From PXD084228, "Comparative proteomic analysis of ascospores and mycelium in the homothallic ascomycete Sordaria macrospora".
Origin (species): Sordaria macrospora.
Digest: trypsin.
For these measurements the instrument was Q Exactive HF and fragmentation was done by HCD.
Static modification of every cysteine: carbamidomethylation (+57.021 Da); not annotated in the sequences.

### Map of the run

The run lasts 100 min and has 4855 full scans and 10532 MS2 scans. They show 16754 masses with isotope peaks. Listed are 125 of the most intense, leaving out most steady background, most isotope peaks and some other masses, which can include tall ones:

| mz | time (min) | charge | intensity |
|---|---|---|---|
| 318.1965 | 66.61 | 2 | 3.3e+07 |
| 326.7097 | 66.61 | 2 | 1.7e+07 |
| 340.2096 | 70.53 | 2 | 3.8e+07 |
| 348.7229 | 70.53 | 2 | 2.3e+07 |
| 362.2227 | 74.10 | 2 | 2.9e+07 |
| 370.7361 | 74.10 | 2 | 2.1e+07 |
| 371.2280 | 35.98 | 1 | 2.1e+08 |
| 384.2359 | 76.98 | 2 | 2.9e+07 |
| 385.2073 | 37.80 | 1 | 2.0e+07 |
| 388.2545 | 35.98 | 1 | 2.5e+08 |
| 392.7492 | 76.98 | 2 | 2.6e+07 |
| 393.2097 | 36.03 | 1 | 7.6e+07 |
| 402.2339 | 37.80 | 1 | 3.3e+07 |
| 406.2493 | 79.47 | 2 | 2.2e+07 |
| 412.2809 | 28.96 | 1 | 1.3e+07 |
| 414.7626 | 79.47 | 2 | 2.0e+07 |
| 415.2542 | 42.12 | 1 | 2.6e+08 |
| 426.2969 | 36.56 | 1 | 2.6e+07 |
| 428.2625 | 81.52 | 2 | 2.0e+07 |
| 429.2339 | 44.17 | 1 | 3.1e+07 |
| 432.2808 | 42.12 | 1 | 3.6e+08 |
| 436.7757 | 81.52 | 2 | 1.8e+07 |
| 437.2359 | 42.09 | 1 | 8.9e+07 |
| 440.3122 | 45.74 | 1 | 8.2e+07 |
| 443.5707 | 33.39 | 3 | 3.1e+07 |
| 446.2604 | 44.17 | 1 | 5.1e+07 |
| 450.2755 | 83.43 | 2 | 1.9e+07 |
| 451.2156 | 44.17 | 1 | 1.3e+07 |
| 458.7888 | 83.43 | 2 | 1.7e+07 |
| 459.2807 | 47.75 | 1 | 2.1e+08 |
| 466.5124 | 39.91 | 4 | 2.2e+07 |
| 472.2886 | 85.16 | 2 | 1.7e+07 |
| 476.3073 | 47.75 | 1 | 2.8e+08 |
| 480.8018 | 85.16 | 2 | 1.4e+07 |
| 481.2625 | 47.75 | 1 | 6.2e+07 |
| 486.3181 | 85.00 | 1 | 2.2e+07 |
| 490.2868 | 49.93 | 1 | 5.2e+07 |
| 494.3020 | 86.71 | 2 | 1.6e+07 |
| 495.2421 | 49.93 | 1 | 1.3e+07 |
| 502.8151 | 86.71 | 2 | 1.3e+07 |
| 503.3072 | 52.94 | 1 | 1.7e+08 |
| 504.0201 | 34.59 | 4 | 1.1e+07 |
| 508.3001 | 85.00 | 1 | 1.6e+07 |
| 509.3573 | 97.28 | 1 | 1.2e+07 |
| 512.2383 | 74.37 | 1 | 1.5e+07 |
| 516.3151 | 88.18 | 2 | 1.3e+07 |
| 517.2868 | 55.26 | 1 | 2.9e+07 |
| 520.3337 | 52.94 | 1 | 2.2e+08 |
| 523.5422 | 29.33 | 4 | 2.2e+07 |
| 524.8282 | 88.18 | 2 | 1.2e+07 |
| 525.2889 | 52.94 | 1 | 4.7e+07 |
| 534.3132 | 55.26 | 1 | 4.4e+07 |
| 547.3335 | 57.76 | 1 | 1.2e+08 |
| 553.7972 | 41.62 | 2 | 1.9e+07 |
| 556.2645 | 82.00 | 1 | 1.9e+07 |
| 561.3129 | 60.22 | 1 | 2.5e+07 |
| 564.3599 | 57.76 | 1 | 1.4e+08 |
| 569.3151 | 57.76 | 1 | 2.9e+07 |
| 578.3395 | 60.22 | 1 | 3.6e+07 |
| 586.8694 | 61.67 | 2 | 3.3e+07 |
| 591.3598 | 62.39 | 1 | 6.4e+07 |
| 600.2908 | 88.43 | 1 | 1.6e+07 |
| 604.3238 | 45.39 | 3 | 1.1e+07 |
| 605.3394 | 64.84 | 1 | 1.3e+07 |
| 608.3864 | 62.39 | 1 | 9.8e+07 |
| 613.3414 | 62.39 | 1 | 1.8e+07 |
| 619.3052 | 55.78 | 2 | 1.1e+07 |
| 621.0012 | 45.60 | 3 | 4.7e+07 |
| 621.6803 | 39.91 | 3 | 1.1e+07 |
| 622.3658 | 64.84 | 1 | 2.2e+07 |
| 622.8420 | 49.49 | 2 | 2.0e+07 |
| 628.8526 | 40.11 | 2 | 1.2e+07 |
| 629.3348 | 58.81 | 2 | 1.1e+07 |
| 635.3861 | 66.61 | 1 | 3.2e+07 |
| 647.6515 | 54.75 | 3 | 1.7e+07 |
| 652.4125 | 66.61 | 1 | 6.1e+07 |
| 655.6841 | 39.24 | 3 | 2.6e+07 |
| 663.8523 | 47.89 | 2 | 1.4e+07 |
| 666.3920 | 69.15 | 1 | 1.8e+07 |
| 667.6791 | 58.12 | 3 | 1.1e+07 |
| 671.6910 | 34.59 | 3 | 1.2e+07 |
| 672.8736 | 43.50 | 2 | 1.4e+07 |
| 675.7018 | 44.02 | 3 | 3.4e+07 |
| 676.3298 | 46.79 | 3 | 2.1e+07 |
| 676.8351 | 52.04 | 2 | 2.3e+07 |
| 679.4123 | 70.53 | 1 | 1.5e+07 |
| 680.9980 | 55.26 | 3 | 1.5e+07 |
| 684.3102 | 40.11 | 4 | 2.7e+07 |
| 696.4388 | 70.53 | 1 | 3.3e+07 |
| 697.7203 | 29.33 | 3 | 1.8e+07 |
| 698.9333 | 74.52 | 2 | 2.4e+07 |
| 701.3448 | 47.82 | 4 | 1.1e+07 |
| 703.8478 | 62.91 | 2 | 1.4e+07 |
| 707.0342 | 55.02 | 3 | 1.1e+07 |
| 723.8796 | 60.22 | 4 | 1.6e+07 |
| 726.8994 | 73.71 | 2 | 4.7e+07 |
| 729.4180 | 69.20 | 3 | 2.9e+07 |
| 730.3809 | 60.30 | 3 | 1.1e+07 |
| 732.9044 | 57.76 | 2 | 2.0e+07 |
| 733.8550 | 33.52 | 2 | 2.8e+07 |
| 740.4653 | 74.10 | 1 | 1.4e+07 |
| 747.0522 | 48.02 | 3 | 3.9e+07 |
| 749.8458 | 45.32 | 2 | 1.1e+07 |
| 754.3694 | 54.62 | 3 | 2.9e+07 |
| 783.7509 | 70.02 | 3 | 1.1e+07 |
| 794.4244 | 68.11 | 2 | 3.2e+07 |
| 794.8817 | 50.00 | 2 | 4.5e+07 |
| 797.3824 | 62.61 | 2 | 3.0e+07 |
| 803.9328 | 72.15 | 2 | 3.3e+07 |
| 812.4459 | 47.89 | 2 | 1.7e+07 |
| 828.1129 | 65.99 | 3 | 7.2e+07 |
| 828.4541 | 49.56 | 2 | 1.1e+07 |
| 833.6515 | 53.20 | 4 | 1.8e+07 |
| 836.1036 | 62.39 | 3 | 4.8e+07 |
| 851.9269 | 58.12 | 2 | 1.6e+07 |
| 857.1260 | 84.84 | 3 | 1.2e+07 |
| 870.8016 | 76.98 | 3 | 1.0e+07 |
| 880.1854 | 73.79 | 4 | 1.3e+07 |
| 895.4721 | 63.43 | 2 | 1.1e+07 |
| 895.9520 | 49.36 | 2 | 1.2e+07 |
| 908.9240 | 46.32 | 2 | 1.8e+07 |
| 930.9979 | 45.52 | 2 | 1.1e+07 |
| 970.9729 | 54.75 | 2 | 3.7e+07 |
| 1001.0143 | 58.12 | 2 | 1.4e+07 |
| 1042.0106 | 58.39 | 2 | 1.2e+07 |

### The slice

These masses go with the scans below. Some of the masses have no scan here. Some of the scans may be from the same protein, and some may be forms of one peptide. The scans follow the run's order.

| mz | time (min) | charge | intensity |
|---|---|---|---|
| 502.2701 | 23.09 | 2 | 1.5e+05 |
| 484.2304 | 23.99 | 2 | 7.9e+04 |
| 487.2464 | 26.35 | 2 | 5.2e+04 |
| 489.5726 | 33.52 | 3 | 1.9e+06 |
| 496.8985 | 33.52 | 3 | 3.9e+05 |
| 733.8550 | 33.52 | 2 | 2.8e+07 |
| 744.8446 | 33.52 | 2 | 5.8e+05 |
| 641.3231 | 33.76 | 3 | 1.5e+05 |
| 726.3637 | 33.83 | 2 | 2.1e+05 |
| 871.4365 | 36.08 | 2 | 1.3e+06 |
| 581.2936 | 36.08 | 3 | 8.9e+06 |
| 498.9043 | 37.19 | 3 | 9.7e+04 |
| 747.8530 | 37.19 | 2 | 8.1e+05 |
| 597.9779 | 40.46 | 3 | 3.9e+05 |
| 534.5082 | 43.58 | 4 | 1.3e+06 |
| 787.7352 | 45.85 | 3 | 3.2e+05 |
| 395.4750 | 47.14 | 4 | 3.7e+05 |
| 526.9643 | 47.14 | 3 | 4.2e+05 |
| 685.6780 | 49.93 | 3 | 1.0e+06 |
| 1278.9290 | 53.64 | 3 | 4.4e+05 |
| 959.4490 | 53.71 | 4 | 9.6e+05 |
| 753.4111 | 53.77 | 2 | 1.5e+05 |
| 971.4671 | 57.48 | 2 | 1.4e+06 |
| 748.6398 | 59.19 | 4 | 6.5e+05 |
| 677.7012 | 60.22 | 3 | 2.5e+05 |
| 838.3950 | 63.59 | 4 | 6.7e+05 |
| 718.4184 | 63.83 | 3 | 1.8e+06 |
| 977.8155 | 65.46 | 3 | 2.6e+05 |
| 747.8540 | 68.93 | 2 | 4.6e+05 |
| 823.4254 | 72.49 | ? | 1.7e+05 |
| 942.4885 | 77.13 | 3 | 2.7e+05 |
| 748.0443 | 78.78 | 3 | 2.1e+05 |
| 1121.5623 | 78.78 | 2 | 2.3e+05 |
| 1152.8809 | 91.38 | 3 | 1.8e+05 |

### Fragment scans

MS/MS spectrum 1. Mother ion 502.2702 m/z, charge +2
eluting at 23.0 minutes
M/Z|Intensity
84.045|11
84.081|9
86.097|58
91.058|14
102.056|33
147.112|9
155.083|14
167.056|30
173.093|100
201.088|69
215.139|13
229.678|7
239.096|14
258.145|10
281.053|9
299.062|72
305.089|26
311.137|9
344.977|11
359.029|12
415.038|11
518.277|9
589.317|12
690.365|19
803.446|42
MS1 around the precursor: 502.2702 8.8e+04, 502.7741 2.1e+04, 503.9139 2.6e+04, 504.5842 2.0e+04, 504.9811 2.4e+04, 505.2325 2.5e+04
First choice: AELTAELEK
Estimated probability: 99%
From: YAG7-like dimerisation domain-containing protein (SMACR_08269, A0A8S8ZRD1)
Assigned peaks: 84.05 imm(E-H2O), 84.08 imm(K-NH3), 86.10 imm(L/I), 102.06 imm(E), 147.11 y1+, 173.09 a2+, 201.09 b2+, 215.14 LT internal, 258.15 y2-H2O+, 518.28 y4+, 589.32 y5+, 690.37 y6+, 803.45 y7+

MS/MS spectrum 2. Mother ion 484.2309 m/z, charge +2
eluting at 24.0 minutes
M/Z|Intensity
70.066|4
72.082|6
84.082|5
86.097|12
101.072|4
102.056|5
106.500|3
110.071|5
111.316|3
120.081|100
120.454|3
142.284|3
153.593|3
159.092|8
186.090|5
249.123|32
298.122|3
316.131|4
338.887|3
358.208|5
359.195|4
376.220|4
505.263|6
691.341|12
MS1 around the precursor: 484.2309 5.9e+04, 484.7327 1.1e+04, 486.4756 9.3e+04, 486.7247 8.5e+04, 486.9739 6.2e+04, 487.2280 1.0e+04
First choice: unassigned

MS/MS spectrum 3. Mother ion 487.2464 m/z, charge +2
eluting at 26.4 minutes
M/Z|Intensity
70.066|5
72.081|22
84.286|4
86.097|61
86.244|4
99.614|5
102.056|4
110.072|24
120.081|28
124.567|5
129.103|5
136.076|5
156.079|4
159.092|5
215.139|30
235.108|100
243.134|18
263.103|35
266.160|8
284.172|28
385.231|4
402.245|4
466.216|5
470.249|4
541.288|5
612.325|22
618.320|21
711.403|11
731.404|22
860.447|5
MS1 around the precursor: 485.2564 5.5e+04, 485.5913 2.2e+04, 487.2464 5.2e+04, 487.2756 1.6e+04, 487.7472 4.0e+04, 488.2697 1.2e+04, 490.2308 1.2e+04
First choice: DFVAAWHK
Estimated probability: 90%
From: Catalase-peroxidase (katG, A0A8S8ZXI8)
Assigned peaks: 72.08 imm(V), 110.07 imm(H), 120.08 imm(F), 129.10 y1-H2O+, 159.09 imm(W), 235.11 a2+, 263.10 b2+, 266.16 y2-H2O+, 284.17 y2+, 466.22 AAWH internal, 470.25 y3+, 541.29 y4+, 612.33 y5+, 711.40 y6+

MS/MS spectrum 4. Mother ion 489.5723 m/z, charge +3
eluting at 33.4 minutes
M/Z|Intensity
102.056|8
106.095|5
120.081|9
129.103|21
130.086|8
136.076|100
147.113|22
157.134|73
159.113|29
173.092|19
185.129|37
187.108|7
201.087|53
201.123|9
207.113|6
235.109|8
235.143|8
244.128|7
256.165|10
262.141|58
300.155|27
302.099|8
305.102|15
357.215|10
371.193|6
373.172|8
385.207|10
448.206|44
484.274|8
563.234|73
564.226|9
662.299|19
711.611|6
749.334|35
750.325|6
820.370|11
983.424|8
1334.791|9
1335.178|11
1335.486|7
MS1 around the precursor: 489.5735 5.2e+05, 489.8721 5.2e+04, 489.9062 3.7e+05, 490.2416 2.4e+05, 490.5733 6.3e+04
First choice: ALAEVYASVDGEDK
Estimated probability: 99%
From: Catalase-peroxidase (katG, A0A8S8ZXI8)
Assigned peaks: 102.06 imm(E), 129.10 y1-H2O+, 130.09 y1-NH3+, 136.08 imm(Y), 147.11 y1+, 157.13 a2+, 159.11 SV-CO internal, 173.09 AE-CO internal, 185.13 b2+, 187.11 SV internal, 201.09 AE internal, 207.11 YA-CO internal, 235.11 YA internal, 244.13 y2-H2O+, 256.17 b3+, 262.14 y2+, 300.16 AEV internal, 302.10 DGE internal, 357.22 a4+, 373.17 y3-H2O+, 385.21 b4+, 448.21 y4+, 484.27 b5+, 563.23 y5+, 662.30 y6+, 749.33 y7+, 820.37 y8+, 983.42 y9+

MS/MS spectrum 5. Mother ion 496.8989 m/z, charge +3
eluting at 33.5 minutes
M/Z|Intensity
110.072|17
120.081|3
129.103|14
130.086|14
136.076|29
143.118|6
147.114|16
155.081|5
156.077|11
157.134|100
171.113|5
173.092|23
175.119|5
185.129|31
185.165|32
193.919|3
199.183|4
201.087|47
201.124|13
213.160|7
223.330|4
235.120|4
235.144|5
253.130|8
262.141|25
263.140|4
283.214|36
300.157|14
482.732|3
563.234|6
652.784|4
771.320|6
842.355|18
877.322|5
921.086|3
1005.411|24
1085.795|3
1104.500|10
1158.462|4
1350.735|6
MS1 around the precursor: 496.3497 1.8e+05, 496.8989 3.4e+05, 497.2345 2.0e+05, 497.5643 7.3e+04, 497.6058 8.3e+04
Compared with scan 4, this peptide measures about 21.98 Da heavier. The peaks in common include scan 4's b2+, y1+ and y2+. Shifted by that mass: scan 4's y7+ to 771.32, y8+ to 842.36, y9+ to 1005.41.
First choice: ALAEVYASVDGEDK and a sodium ion in place of a proton (+21.982 Da), position not fixed by the fragments
Estimated probability: 90%
From: Catalase-peroxidase (katG, A0A8S8ZXI8)
Assigned peaks: 129.10 y1-H2O+, 130.09 y1-NH3+, 136.08 imm(Y), 147.11 y1+, 157.13 a2+, 173.09 AE-CO internal, 185.13 b2+, 201.09 AE internal, 235.14 VY-CO internal, 262.14 y2+, 263.14 VY internal, 300.16 AEV internal, 652.78 y12++, 771.32 y7+, 842.36 y8+, 1005.41 y9+, 1104.50 y10+

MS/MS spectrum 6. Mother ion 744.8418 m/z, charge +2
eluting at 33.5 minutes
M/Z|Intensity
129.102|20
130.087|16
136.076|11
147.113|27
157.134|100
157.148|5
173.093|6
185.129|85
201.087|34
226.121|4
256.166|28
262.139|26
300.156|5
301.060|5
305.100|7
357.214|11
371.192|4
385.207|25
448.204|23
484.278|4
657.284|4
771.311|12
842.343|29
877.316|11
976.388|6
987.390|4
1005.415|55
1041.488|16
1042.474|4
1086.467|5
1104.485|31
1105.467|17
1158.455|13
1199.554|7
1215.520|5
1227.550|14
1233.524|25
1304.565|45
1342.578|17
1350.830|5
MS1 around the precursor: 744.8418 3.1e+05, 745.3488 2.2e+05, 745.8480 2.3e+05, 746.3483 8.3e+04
Same neutral mass as scan 5, at another charge and at about the same time. Shared peaks include that scan's b2+, y1+, y2+, y7+, y8+, y9+ and y10+.
First choice: ALAEVYASVDGEDK with a sodium ion in place of a proton (+21.982 Da); the site is not settled
Estimated probability: 90%
From: Catalase-peroxidase (katG, A0A8S8ZXI8)
Assigned peaks: 129.10 y1-H2O+, 130.09 y1-NH3+, 136.08 imm(Y), 147.11 y1+, 157.13 a2+, 173.09 AE-CO internal, 185.13 b2+, 201.09 AE internal, 256.17 b3+, 262.14 y2+, 300.16 AEV internal, 357.21 a4+, 385.21 b4+, 448.20 y4+, 484.28 b5+, 771.31 y7+, 842.34 y8+, 1005.42 y9+, 1041.49 b10+, 1086.47 y10-H2O+, 1104.49 y10+, 1199.55 a12+, 1215.52 y11-H2O+, 1227.55 b12+, 1233.52 y11+, 1304.57 y12+, 1342.58 b13+

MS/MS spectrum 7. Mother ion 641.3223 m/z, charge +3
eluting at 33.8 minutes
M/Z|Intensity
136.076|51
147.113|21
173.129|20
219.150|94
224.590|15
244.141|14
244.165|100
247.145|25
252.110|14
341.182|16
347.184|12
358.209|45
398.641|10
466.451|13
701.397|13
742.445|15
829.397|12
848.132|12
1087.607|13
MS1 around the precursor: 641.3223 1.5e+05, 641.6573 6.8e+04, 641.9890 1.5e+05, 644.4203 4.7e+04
First choice: VFEGNSHYVM(ox)SLAINPK
Estimated probability: 90%
From: Coatomer subunit beta' (SMACR_03013, A0A8S8ZFS9)
Assigned peaks: 136.08 imm(Y), 147.11 y1+, 219.15 a2+, 244.17 y2+, 247.15 b2+, 341.18 y3-NH3+, 358.21 y3+, 742.45 y7+

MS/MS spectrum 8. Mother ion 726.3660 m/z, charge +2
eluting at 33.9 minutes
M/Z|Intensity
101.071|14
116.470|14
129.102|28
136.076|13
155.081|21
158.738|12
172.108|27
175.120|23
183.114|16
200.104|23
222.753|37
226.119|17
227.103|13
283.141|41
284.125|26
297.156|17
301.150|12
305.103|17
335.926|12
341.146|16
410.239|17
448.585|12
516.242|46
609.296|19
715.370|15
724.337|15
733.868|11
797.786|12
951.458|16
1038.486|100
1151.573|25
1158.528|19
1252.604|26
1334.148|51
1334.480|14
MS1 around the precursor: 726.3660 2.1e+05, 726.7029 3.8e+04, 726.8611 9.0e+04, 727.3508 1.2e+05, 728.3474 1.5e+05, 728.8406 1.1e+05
First choice: QATISVQDEFTGR
Estimated probability: 99%
From: Sorting nexin MVP1 (SMACR_02076, A0A8S8ZVA5)
Assigned peaks: 101.07 a1+, 172.11 a2+, 175.12 y1+, 200.10 b2+, 283.14 b3-H2O+, 284.13 b3-NH3+, 301.15 b3+, 609.30 y5+, 724.34 y6+, 951.46 y8+, 1038.49 y9+, 1151.57 y10+, 1252.60 y11+

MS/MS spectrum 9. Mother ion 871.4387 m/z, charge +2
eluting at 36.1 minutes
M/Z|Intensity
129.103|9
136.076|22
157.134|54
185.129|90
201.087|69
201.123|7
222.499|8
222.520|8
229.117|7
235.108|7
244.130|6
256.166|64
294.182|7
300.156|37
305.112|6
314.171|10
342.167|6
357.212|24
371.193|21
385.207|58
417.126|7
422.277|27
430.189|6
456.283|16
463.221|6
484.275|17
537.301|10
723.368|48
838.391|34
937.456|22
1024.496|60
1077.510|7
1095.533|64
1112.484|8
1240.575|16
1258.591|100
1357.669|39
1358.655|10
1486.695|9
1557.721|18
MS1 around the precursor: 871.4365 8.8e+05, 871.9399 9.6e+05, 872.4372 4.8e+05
Against scan 4, the neutral mass is about 275.17 Da heavier. Recurring here: that scan's b2+, b3+, b4+ and b5+. Moved by the same mass: that scan's y1+ to 422.28 (y3+ here), y2+ to 537.30 (y4+ here), y4+ to 723.37 (y6+ here), y5+ to 838.39 (y7+ here), y6+ to 937.46 (y8+ here).
First choice: ALAEVYASVDGEDKFK
Estimated probability: 99%
From: Catalase-peroxidase (katG, A0A8S8ZXI8)
Assigned peaks: 129.10 y1-H2O+, 136.08 imm(Y), 157.13 a2+, 185.13 b2+, 201.09 AE internal, 201.12 EV-CO internal, 229.12 EV internal, 235.11 YA internal, 244.13 DK internal, 256.17 b3+, 294.18 y2+, 300.16 AEV internal, 314.17 LAE internal, 357.21 a4+, 385.21 b4+, 417.13 DGED internal, 422.28 y3+, 456.28 a5+, 463.22 AEVY internal, 484.28 b5+, 537.30 y4+, 723.37 y6+, 838.39 y7+, 937.46 y8+, 1024.50 y9+, 1077.51 y10-H2O+, 1095.53 y10+, 1240.58 y11-H2O+, 1258.59 y11+, 1357.67 y12+, 1486.70 y13+, 1557.72 y14+

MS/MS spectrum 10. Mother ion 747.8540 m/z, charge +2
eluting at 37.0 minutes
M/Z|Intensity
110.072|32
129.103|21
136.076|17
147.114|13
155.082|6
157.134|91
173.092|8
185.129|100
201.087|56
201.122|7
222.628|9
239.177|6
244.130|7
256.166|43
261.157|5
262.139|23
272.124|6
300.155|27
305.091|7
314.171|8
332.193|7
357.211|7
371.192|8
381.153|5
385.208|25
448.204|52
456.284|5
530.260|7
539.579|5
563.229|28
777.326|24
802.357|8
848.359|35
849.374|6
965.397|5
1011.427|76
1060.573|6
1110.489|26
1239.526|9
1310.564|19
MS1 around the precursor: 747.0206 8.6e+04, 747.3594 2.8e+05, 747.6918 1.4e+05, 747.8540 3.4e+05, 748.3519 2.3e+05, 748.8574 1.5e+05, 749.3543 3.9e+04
Against scan 4, the neutral mass is about 28.00 Da heavier. The peaks in common include that scan's b2+, b3+, b4+, y1+, y2+, y4+ and y5+. Shifted by that mass: that scan's y7+ to 777.33, y8+ to 848.36, y9+ to 1011.43.
First choice: ALAEVYAS(fo)VDGEDK
Estimated probability: 90%
From: Catalase-peroxidase (katG, A0A8S8ZXI8)
Assigned peaks: 129.10 y1-H2O+, 136.08 imm(Y), 147.11 y1+, 157.13 a2+, 173.09 AE-CO internal, 185.13 b2+, 201.09 AE internal, 244.13 y2-H2O+, 256.17 b3+, 262.14 y2+, 272.12 VDG internal, 300.16 AEV internal, 314.17 LAE internal, 357.21 a4+, 385.21 b4+, 448.20 y4+, 563.23 y5+, 777.33 y7+, 848.36 y8+, 1011.43 y9+, 1110.49 y10+, 1239.53 y11+, 1310.56 y12+

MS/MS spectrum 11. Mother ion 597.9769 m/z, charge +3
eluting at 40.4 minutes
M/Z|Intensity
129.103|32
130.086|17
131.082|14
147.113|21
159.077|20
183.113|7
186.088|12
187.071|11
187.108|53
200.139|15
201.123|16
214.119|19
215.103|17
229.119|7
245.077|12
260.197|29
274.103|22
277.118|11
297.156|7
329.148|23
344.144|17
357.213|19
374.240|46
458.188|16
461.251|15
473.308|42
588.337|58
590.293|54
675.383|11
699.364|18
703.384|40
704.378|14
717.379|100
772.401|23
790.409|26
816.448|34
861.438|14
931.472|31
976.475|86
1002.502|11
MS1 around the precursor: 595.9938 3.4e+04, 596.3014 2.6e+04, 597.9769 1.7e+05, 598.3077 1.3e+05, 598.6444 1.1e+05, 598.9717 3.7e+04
First choice: KGQFELSADVEDVNLK
Estimated probability: 99%
From: Aspartate--tRNA ligase, cytoplasmic (SMACR_00193, A0A8S9A0Y6)
Assigned peaks: 129.10 y1-H2O+, 130.09 y1-NH3+, 131.08 SA-CO internal, 147.11 y1+, 159.08 SA internal, 183.11 LS-H2O internal, 186.09 GQ internal, 187.07 AD internal, 187.11 DV-CO internal, 201.12 LS internal, 214.12 VN internal, 215.10 DV internal, 229.12 VE internal, 245.08 ED internal, 260.20 y2+, 274.10 SAD internal, 277.12 FE internal, 297.16 b3-NH3+, 329.15 DVN internal, 344.14 DVE internal, 357.21 y3-NH3+, 374.24 y3+, 458.19 EDVN internal, 461.25 b4+, 473.31 y4+, 588.34 y5+, 590.29 b5+, 675.38 a6+, 699.36 y6-H2O+, 703.38 b6+, 717.38 y6+, 772.40 b7-H2O+, 790.41 b7+, 816.45 y7+, 861.44 b8+, 931.47 y8+, 976.48 b9+, 1002.50 y9+

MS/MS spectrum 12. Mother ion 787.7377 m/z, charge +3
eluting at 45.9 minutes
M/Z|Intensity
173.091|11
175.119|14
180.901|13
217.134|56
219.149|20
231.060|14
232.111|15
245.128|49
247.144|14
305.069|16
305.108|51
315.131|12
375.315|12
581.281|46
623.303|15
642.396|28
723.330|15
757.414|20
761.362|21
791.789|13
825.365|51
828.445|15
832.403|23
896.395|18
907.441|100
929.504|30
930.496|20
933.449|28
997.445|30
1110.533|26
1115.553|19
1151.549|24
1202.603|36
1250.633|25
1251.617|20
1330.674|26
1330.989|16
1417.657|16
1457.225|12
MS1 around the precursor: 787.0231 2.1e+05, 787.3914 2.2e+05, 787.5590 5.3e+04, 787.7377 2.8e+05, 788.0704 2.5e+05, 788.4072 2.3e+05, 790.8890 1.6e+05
First choice: AICVHPTQPFVLTASDDM(ox)TIK isolated at M+1
Estimated probability: 90%
From: Coatomer subunit beta' (SMACR_03013, A0A8S8ZFS9)
Assigned peaks: 581.28 b5+, 623.30 y5+, 761.36 b7-H2O+, 825.37 y7+, 832.40 y8-CH4SO+, 896.40 y8+, 907.44 b8+, 933.45 y9-CH4SO+, 997.45 y9+, 1110.53 y10+, 1151.55 b10+, 1250.63 b11+

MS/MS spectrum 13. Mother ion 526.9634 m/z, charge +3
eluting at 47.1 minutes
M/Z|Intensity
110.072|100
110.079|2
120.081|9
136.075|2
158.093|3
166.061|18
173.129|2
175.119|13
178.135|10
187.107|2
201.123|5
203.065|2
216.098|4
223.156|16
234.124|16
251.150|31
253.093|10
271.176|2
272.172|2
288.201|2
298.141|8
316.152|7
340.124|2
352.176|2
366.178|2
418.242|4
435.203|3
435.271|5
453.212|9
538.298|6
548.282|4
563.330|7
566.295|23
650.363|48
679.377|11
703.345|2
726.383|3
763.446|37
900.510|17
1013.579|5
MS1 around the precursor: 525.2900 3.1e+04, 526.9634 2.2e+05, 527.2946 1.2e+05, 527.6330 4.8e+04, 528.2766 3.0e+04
First choice: LHDSLLHLSQFLR
Estimated probability: 99%
From: YAG7-like dimerisation domain-containing protein (SMACR_08269, A0A8S8ZRD1)
Assigned peaks: 110.07 imm(H), 120.08 imm(F), 158.09 y1-NH3+, 173.13 SL-CO internal, 175.12 y1+, 201.12 SL internal, 203.07 DS internal, 216.10 SQ internal, 223.16 a2+, 251.15 b2+, 253.09 HD internal, 271.18 y2-NH3+, 288.20 y2+, 298.14 DSL-H2O internal, 316.15 DSL internal, 340.12 HDS internal, 366.18 b3+, 418.24 y3-NH3+, 435.20 b4-H2O+, 435.27 y3+, 453.21 b4+, 538.30 a5+, 548.28 b5-H2O+, 563.33 y4+, 566.30 b5+, 650.36 y5+, 679.38 b6+, 763.45 y6+, 900.51 y7+

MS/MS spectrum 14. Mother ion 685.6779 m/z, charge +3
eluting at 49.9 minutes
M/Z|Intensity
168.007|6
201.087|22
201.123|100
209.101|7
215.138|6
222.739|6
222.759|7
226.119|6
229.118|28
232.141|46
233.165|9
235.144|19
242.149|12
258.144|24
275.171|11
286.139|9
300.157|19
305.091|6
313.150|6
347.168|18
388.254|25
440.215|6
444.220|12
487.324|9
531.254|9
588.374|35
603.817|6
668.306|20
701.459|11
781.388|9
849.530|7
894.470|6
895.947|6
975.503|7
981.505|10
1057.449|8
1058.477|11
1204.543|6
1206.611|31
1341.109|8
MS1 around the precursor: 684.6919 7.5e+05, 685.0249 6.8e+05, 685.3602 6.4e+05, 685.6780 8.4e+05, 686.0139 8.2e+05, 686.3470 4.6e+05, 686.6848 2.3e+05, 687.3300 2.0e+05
First choice: DLGTAEVYPQSLIHSPN(deam)GR
Estimated probability: 99%
From: Coatomer subunit beta' (SMACR_03013, A0A8S8ZFS9)
Assigned peaks: 201.09 AE internal, 201.12 a2+, 226.12 PQ internal, 229.12 b2+, 232.14 y2+, 258.14 a3+, 286.14 b3+, 300.16 AEV internal, 313.15 PQS internal, 347.17 y3+, 440.22 b5-H2O+, 444.22 y4+, 531.25 y5+, 603.82 y11++, 668.31 y6+, 781.39 y7+, 894.47 y8+, 981.51 y9+, 1206.61 y11+

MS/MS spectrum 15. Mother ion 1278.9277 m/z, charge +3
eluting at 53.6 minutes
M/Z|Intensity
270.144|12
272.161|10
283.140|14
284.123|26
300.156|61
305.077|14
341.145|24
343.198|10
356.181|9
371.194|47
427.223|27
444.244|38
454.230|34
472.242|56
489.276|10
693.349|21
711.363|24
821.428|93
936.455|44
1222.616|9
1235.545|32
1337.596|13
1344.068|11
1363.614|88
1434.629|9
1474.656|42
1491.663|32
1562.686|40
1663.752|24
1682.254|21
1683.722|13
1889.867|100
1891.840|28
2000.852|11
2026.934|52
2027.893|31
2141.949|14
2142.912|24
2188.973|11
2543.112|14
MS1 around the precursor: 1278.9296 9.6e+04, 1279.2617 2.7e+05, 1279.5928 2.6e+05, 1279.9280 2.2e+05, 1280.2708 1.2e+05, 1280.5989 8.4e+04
First choice: GLEATPAAPANIQSWADDHPETAGAPTGGDDGFQSVQR
Estimated probability: 90%
From: YAG7-like dimerisation domain-containing protein (SMACR_08269, A0A8S8ZRD1)
Assigned peaks: 270.14 ATP internal, 272.16 a3+, 283.14 PAN internal, 300.16 b3+, 343.20 a4+, 371.19 b4+, 444.24 a5+, 454.23 b5-H2O+, 472.24 b5+, 489.28 y4+, 693.35 b8-H2O+, 711.36 b8+, 821.43 y7+, 936.46 y8+, 1363.61 y13+, 1474.66 y15-NH3+, 1491.66 y15+, 1562.69 y30++, 1663.75 y17+, 1682.25 y33++, 1889.87 y19+, 2026.93 y20+, 2141.95 y21+

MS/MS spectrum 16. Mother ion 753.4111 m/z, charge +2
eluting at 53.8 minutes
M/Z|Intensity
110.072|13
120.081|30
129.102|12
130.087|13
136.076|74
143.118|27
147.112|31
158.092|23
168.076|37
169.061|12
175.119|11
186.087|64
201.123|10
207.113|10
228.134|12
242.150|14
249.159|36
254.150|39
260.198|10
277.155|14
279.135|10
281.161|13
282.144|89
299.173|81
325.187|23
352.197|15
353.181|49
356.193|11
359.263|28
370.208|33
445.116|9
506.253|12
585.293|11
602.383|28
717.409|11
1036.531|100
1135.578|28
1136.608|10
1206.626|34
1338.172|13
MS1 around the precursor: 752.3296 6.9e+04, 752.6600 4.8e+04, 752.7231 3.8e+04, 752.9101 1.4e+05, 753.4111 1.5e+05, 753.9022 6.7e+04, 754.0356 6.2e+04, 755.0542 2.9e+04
First choice: QGIAVGFDDGSVVIK isolated at M+1
Estimated probability: 99%
From: Coatomer subunit beta' (SMACR_03013, A0A8S8ZFS9)
Assigned peaks: 120.08 imm(F), 129.10 y1-H2O+, 130.09 y1-NH3+, 147.11 y1+, 158.09 a2+, 168.08 b2-H2O+, 169.06 b2-NH3+, 186.09 b2+, 228.13 AVG internal, 242.15 GIA internal, 260.20 y2+, 281.16 b3-H2O+, 282.14 b3-NH3+, 299.17 b3+, 352.20 b4-H2O+, 353.18 b4-NH3+, 359.26 y3+, 370.21 b4+, 602.38 y6+, 717.41 y7+, 1036.53 y10+, 1135.58 y11+, 1206.63 y12+

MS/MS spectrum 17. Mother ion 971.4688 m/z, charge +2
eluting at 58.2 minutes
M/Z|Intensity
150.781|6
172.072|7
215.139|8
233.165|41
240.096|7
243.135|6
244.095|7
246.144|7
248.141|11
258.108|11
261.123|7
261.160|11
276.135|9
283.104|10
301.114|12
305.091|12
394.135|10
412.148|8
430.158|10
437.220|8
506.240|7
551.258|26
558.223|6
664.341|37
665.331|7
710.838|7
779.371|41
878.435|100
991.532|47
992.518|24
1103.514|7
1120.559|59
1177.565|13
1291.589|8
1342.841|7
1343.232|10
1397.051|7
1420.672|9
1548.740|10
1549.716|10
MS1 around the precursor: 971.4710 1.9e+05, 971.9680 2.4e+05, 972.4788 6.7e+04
First choice: DTIMFRNQGAQVYRNGA isolated at M+1
Estimated probability: 20%
Alternatives: DTIMFRNQGAQVYRN(deam)GA 15%
From: DNA replication licensing factor MCM5 (SMACR_03239, A0A8S8ZY94), if the peptide is right
Assigned peaks, assuming the first: 244.10 y3-NH3+, 261.12 y3+, 878.44 b7+, 1177.57 y11+

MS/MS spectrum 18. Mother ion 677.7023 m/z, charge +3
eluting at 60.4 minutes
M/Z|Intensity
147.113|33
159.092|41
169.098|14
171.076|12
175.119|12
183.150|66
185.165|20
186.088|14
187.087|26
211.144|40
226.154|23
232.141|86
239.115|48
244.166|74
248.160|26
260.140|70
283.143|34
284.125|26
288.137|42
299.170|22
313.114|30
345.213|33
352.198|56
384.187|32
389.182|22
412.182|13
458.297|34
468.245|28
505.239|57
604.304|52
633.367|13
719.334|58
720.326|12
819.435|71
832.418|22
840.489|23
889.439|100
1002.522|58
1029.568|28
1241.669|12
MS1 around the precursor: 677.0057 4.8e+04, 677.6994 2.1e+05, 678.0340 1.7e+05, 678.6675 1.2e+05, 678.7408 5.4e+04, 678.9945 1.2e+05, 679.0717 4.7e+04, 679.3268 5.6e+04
First choice: THIPALGEPILGLDVSADGR
Estimated probability: 99%
From: Uncharacterized protein (SMACR_06049, A0A8S8ZIT9)
Assigned peaks: 169.10 PA internal, 175.12 y1+, 183.15 IP-CO internal, 211.14 IP internal, 232.14 y2+, 239.12 b2+, 284.13 GEP internal, 352.20 b3+, 468.25 PALGE internal, 505.24 y5+, 604.30 y6+, 633.37 b6+, 719.33 y7+, 819.44 b8+, 832.42 y8+, 889.44 y9+, 1002.52 y10+, 1029.57 b10+

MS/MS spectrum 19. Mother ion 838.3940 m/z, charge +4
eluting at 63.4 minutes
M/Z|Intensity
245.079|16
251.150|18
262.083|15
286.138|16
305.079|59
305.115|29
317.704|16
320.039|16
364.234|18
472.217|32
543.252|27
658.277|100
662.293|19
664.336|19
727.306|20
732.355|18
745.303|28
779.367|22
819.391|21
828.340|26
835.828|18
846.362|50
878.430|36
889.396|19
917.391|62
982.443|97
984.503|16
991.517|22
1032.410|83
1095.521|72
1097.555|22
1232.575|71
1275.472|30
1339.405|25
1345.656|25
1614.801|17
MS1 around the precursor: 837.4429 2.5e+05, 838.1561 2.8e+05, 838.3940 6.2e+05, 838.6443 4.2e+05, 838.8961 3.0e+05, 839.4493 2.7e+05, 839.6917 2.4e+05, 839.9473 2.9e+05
First choice: RAEDADSTADENM(ox)ALEGVLLHIYSGDENAVK isolated at M+1
Estimated probability: 75%
Alternatives: RAEDADSTADEN(deam)M(ox)ALEGVLLHIYSGDENAVK 15%
From: YAG7-like dimerisation domain-containing protein (SMACR_08269, A0A8S8ZRD1)
Assigned peaks, assuming the first: 251.15 LH internal, 262.08 NM(ox) internal, 286.14 EGV internal, 364.23 LLH internal, 472.22 b4+, 543.25 b5+, 658.28 b6+, 664.34 y12-H2O++, 727.31 b7-H2O+, 732.36 y7+, 745.30 b7+, 819.39 y8+, 828.34 b8-H2O+, 846.36 b8+, 889.40 a9+, 917.39 b9+, 982.44 y9+, 1032.41 b10+, 1095.52 y10+, 1232.58 y11+, 1345.66 y12+

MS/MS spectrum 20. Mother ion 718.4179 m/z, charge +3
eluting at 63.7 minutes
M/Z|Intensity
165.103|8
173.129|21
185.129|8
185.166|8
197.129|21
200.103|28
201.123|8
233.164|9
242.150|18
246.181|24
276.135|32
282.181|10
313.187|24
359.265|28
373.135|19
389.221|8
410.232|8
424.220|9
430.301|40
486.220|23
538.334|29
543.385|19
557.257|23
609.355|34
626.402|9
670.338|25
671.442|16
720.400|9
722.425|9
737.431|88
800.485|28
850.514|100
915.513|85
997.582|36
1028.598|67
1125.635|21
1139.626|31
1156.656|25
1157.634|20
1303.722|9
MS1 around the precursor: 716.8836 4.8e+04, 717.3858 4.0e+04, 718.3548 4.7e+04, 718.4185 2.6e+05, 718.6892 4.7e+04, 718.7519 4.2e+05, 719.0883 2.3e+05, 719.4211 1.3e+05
First choice: KPALQAQLFQLDEQLALVK
Estimated probability: 99%
From: YAG7-like dimerisation domain-containing protein (SMACR_08269, A0A8S8ZRD1)
Assigned peaks: 185.13 AL internal, 197.13 b4-NH3++, 200.10 QA internal, 242.15 LQ internal, 246.18 y2+, 276.14 FQ internal, 282.18 PAL internal, 313.19 ALQ internal, 359.27 y3+, 373.14 DEQ internal, 389.22 QLF internal, 430.30 y4+, 486.22 QLDE internal, 538.33 b5+, 543.39 y5+, 671.44 y6+, 720.40 b7-NH3+, 737.43 b7+, 800.49 y7+, 850.51 b8+, 915.51 y8+, 997.58 b9+, 1028.60 y9+, 1125.64 b10+, 1139.63 y10-NH3+, 1156.66 y10+, 1303.72 y11+

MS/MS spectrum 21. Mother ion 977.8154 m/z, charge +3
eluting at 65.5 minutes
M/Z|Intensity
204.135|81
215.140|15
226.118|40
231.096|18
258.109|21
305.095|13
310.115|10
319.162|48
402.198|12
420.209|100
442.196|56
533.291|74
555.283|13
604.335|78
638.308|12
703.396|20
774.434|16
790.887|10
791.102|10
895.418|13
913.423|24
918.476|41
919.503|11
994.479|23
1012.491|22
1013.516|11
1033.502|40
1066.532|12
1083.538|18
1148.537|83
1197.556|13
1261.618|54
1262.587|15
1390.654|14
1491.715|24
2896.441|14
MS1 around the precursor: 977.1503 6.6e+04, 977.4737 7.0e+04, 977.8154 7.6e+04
First choice: QEPQTDLTVANAGLTEIDDGSAVALTN(deam)GK isolated at M+2
Estimated probability: 90%
From: YAG7-like dimerisation domain-containing protein (SMACR_08269, A0A8S8ZRD1)
Assigned peaks: 204.14 y2+, 215.14 LT internal, 226.12 PQ internal, 231.10 TE internal, 258.11 b2+, 319.16 y3+, 402.20 y4-H2O+, 420.21 y4+, 533.29 y5+, 604.34 y6+, 703.40 y7+, 774.43 y8+, 895.42 b8-H2O+, 913.42 b8+, 918.48 y10+, 994.48 b9-H2O+, 1012.49 b9+, 1033.50 y11+, 1083.54 b10+, 1148.54 y12+, 1197.56 b11+, 1261.62 y13+, 1390.65 y14+, 1491.72 y15+

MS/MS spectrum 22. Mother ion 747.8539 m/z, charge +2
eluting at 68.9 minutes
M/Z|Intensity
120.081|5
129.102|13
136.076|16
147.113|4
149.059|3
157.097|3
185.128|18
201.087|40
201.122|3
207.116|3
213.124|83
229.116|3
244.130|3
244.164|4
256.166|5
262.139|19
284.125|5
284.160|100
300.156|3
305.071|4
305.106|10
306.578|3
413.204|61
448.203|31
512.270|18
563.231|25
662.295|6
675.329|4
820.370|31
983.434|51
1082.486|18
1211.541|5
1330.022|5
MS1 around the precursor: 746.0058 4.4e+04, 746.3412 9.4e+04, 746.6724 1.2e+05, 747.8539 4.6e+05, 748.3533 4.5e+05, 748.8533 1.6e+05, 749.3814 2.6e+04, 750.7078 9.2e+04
The same precursor as scan 10, but 32 min later. A modification may sit on another residue here, which would move the fragments between the two sites. Recurring here: scan 10's y1+, y2+, y4+ and y5+.
First choice: (fo)-ALAEVYASVDGEDK
Estimated probability: 90%
From: Catalase-peroxidase (katG, A0A8S8ZXI8)
Assigned peaks: 129.10 y1-H2O+, 136.08 imm(Y), 147.11 y1+, 185.13 a2+, 201.09 AE internal, 201.12 EV-CO internal, 213.12 b2+, 229.12 EV internal, 244.13 y2-H2O+, 256.17 a3+, 262.14 y2+, 284.16 b3+, 300.16 AEV internal, 413.20 b4+, 448.20 y4+, 512.27 b5+, 563.23 y5+, 662.30 y6+, 675.33 b6+, 820.37 y8+, 983.43 y9+, 1082.49 y10+, 1211.54 y11+

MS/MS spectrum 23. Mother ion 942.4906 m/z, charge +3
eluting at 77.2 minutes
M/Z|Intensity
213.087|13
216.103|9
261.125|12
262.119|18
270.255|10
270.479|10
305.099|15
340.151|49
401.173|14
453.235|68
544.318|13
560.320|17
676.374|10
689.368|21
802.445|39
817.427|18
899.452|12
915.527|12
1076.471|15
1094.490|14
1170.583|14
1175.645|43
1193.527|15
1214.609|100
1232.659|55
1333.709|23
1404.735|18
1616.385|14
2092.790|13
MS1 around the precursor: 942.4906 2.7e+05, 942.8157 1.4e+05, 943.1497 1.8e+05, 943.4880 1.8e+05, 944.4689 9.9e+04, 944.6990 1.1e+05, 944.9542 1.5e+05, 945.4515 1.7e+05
First choice: FNTGAGTQETSIITATGPYIIEWNLK
Estimated probability: 90%
From: Uncharacterized protein (SMACR_06049, A0A8S8ZIT9)
Assigned peaks: 261.13 PY internal, 262.12 b2+, 560.32 y4+, 689.37 y5+, 802.45 y6+, 915.53 y7+, 1076.47 b11-H2O+, 1094.49 b11+, 1175.65 y9+, 1232.66 y10+, 1333.71 y11+, 1404.74 y12+

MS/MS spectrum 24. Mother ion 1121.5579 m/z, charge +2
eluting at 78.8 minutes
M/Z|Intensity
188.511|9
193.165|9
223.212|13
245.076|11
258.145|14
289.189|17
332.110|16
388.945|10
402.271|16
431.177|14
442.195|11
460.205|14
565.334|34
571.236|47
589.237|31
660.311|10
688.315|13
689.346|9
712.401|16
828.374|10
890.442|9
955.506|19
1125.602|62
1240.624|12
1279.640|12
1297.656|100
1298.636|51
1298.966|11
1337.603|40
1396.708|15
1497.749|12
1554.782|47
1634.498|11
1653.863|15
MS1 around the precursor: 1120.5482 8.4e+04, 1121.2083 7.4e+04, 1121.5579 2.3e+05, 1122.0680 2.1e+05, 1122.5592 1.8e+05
First choice: TGVSDEVGTVGN(deam)GLGWFYLAAK
Estimated probability: 99%
From: Glycosyl transferase family 1 domain-containing protein (SMACR_05699, A0A8S8ZNX9)
Assigned peaks: 245.08 DE internal, 258.15 b3+, 289.19 y3+, 332.11 SDE internal, 402.27 y4+, 431.18 VSDE internal, 442.20 b5-H2O+, 460.21 b5+, 565.33 y5+, 571.24 b6-H2O+, 589.24 b6+, 688.32 b7+, 712.40 y6+, 828.37 b9-H2O+, 955.51 y8+, 1125.60 y10+, 1240.62 y11+, 1297.66 y12+, 1396.71 y13+, 1497.75 y14+, 1554.78 y15+, 1653.86 y16+

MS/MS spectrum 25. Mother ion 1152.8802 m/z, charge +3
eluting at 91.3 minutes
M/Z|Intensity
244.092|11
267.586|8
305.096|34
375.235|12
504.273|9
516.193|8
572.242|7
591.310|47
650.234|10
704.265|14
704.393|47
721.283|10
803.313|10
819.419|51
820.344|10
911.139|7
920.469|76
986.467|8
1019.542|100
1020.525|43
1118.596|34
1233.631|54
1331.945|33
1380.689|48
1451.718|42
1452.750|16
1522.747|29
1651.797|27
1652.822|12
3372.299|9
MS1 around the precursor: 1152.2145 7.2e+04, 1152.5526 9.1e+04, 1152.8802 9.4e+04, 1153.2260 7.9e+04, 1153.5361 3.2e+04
First choice: ENYNEAVQAGLVEDDGVEAAFDVVTDISESIR isolated at M+2
Estimated probability: 95%
From: Coatomer subunit beta' (SMACR_03013, A0A8S8ZFS9)
Assigned peaks: 244.09 b2+, 375.24 y3+, 504.27 y4+, 591.31 y5+, 650.23 b5+, 704.27 b6-NH3+, 704.39 y6+, 721.28 b6+, 803.31 b7-NH3+, 819.42 y7+, 820.34 b7+, 920.47 y8+, 1019.54 y9+, 1118.60 y10+, 1233.63 y11+, 1380.69 y12+, 1451.72 y13+, 1522.75 y14+, 1651.80 y15+

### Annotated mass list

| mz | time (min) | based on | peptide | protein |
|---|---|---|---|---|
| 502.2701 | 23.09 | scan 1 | AELTAELEK | YAG7-like dimerisation domain-containing protein (A0A8S8ZRD1) |
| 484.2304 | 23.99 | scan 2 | unknown | - |
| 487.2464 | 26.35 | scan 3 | DFVAAWHK | katG |
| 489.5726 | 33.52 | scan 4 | ALAEVYASVDGEDK | katG |
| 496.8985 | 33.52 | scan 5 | ALAEVYASVDGEDK and a sodium ion in place of a proton (+21.982 Da), position not fixed by the fragments | katG |
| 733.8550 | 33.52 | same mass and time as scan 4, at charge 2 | ALAEVYASVDGEDK | katG |
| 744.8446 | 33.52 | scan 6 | ALAEVYASVDGEDK and a sodium ion in place of a proton (+21.982 Da), position not fixed by the fragments | katG |
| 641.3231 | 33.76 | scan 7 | VFEGNSHYVM(ox)SLAINPK | Coatomer subunit beta' (A0A8S8ZFS9) |
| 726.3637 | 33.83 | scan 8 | QATISVQDEFTGR | Sorting nexin MVP1 (A0A8S8ZVA5) |
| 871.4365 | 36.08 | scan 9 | ALAEVYASVDGEDKFK | katG |
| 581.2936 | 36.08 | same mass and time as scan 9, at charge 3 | ALAEVYASVDGEDKFK | katG |
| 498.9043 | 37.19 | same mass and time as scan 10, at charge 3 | ALAEVYAS(fo)VDGEDK | katG |
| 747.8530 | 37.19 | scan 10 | ALAEVYAS(fo)VDGEDK | katG |
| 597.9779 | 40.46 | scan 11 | KGQFELSADVEDVNLK | Aspartate--tRNA ligase, cytoplasmic (A0A8S9A0Y6) |
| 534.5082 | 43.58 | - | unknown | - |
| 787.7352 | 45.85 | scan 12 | AICVHPTQPFVLTASDDM(ox)TIK isolated at M+1 | Coatomer subunit beta' (A0A8S8ZFS9) |
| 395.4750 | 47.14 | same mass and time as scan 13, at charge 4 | LHDSLLHLSQFLR | YAG7-like dimerisation domain-containing protein (A0A8S8ZRD1) |
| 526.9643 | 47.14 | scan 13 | LHDSLLHLSQFLR | YAG7-like dimerisation domain-containing protein (A0A8S8ZRD1) |
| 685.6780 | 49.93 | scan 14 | DLGTAEVYPQSLIHSPN(deam)GR | Coatomer subunit beta' (A0A8S8ZFS9) |
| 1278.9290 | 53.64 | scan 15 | GLEATPAAPANIQSWADDHPETAGAPTGGDDGFQSVQR | YAG7-like dimerisation domain-containing protein (A0A8S8ZRD1) |
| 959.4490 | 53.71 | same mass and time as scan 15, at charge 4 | GLEATPAAPANIQSWADDHPETAGAPTGGDDGFQSVQR | YAG7-like dimerisation domain-containing protein (A0A8S8ZRD1) |
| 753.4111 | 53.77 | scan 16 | QGIAVGFDDGSVVIK isolated at M+1 | Coatomer subunit beta' (A0A8S8ZFS9) |
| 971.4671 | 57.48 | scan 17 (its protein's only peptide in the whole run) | DTIMFRNQGAQVYRNGA isolated at M+1 (only a guess) | DNA replication licensing factor MCM5 (A0A8S8ZY94), if the peptide is right (rests on one peptide) |
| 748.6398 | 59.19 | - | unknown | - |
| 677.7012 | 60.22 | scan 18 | THIPALGEPILGLDVSADGR | Uncharacterized protein (A0A8S8ZIT9) |
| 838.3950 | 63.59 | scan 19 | RAEDADSTADENM(ox)ALEGVLLHIYSGDENAVK isolated at M+1 (uncertain) | YAG7-like dimerisation domain-containing protein (A0A8S8ZRD1) |
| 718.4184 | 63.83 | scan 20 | KPALQAQLFQLDEQLALVK | YAG7-like dimerisation domain-containing protein (A0A8S8ZRD1) |
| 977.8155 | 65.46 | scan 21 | QEPQTDLTVANAGLTEIDDGSAVALTN(deam)GK isolated at M+2 | YAG7-like dimerisation domain-containing protein (A0A8S8ZRD1) |
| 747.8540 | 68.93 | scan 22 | (fo)-ALAEVYASVDGEDK | katG |
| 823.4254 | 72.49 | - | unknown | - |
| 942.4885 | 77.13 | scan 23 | FNTGAGTQETSIITATGPYIIEWNLK | Uncharacterized protein (A0A8S8ZIT9) |
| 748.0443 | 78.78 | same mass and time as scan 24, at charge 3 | TGVSDEVGTVGN(deam)GLGWFYLAAK | Glycosyl transferase family 1 domain-containing protein (A0A8S8ZNX9) |
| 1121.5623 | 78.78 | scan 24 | TGVSDEVGTVGN(deam)GLGWFYLAAK | Glycosyl transferase family 1 domain-containing protein (A0A8S8ZNX9) |
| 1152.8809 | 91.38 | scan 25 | ENYNEAVQAGLVEDDGVEAAFDVVTDISESIR isolated at M+2 | Coatomer subunit beta' (A0A8S8ZFS9) |

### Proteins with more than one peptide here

- Scans 1, 13, 15, 19, 20 and 21: 6 peptides of YAG7-like dimerisation domain-containing protein (SMACR_08269, A0A8S8ZRD1). These scans cover residues 113-131, 157-165, 175-187, 193-223, 295-323 and 384-421 of its 470 residues.
- Scans 3, 4, 5, 6, 9, 10 and 22: 3 peptides of Catalase-peroxidase (katG, A0A8S8ZXI8). These scans cover residues 671-686 and 688-695 of its 716 residues.
- Scans 7, 12, 14, 16 and 25: 5 peptides of Coatomer subunit beta' (SMACR_03013, A0A8S8ZFS9). These scans cover residues 102-122, 135-151, 283-297, 345-363 and 496-527 of its 855 residues.
- Scans 18 and 23: 2 peptides of Uncharacterized protein (SMACR_06049, A0A8S8ZIT9). These scans cover residues 412-431 and 499-524 of its 617 residues.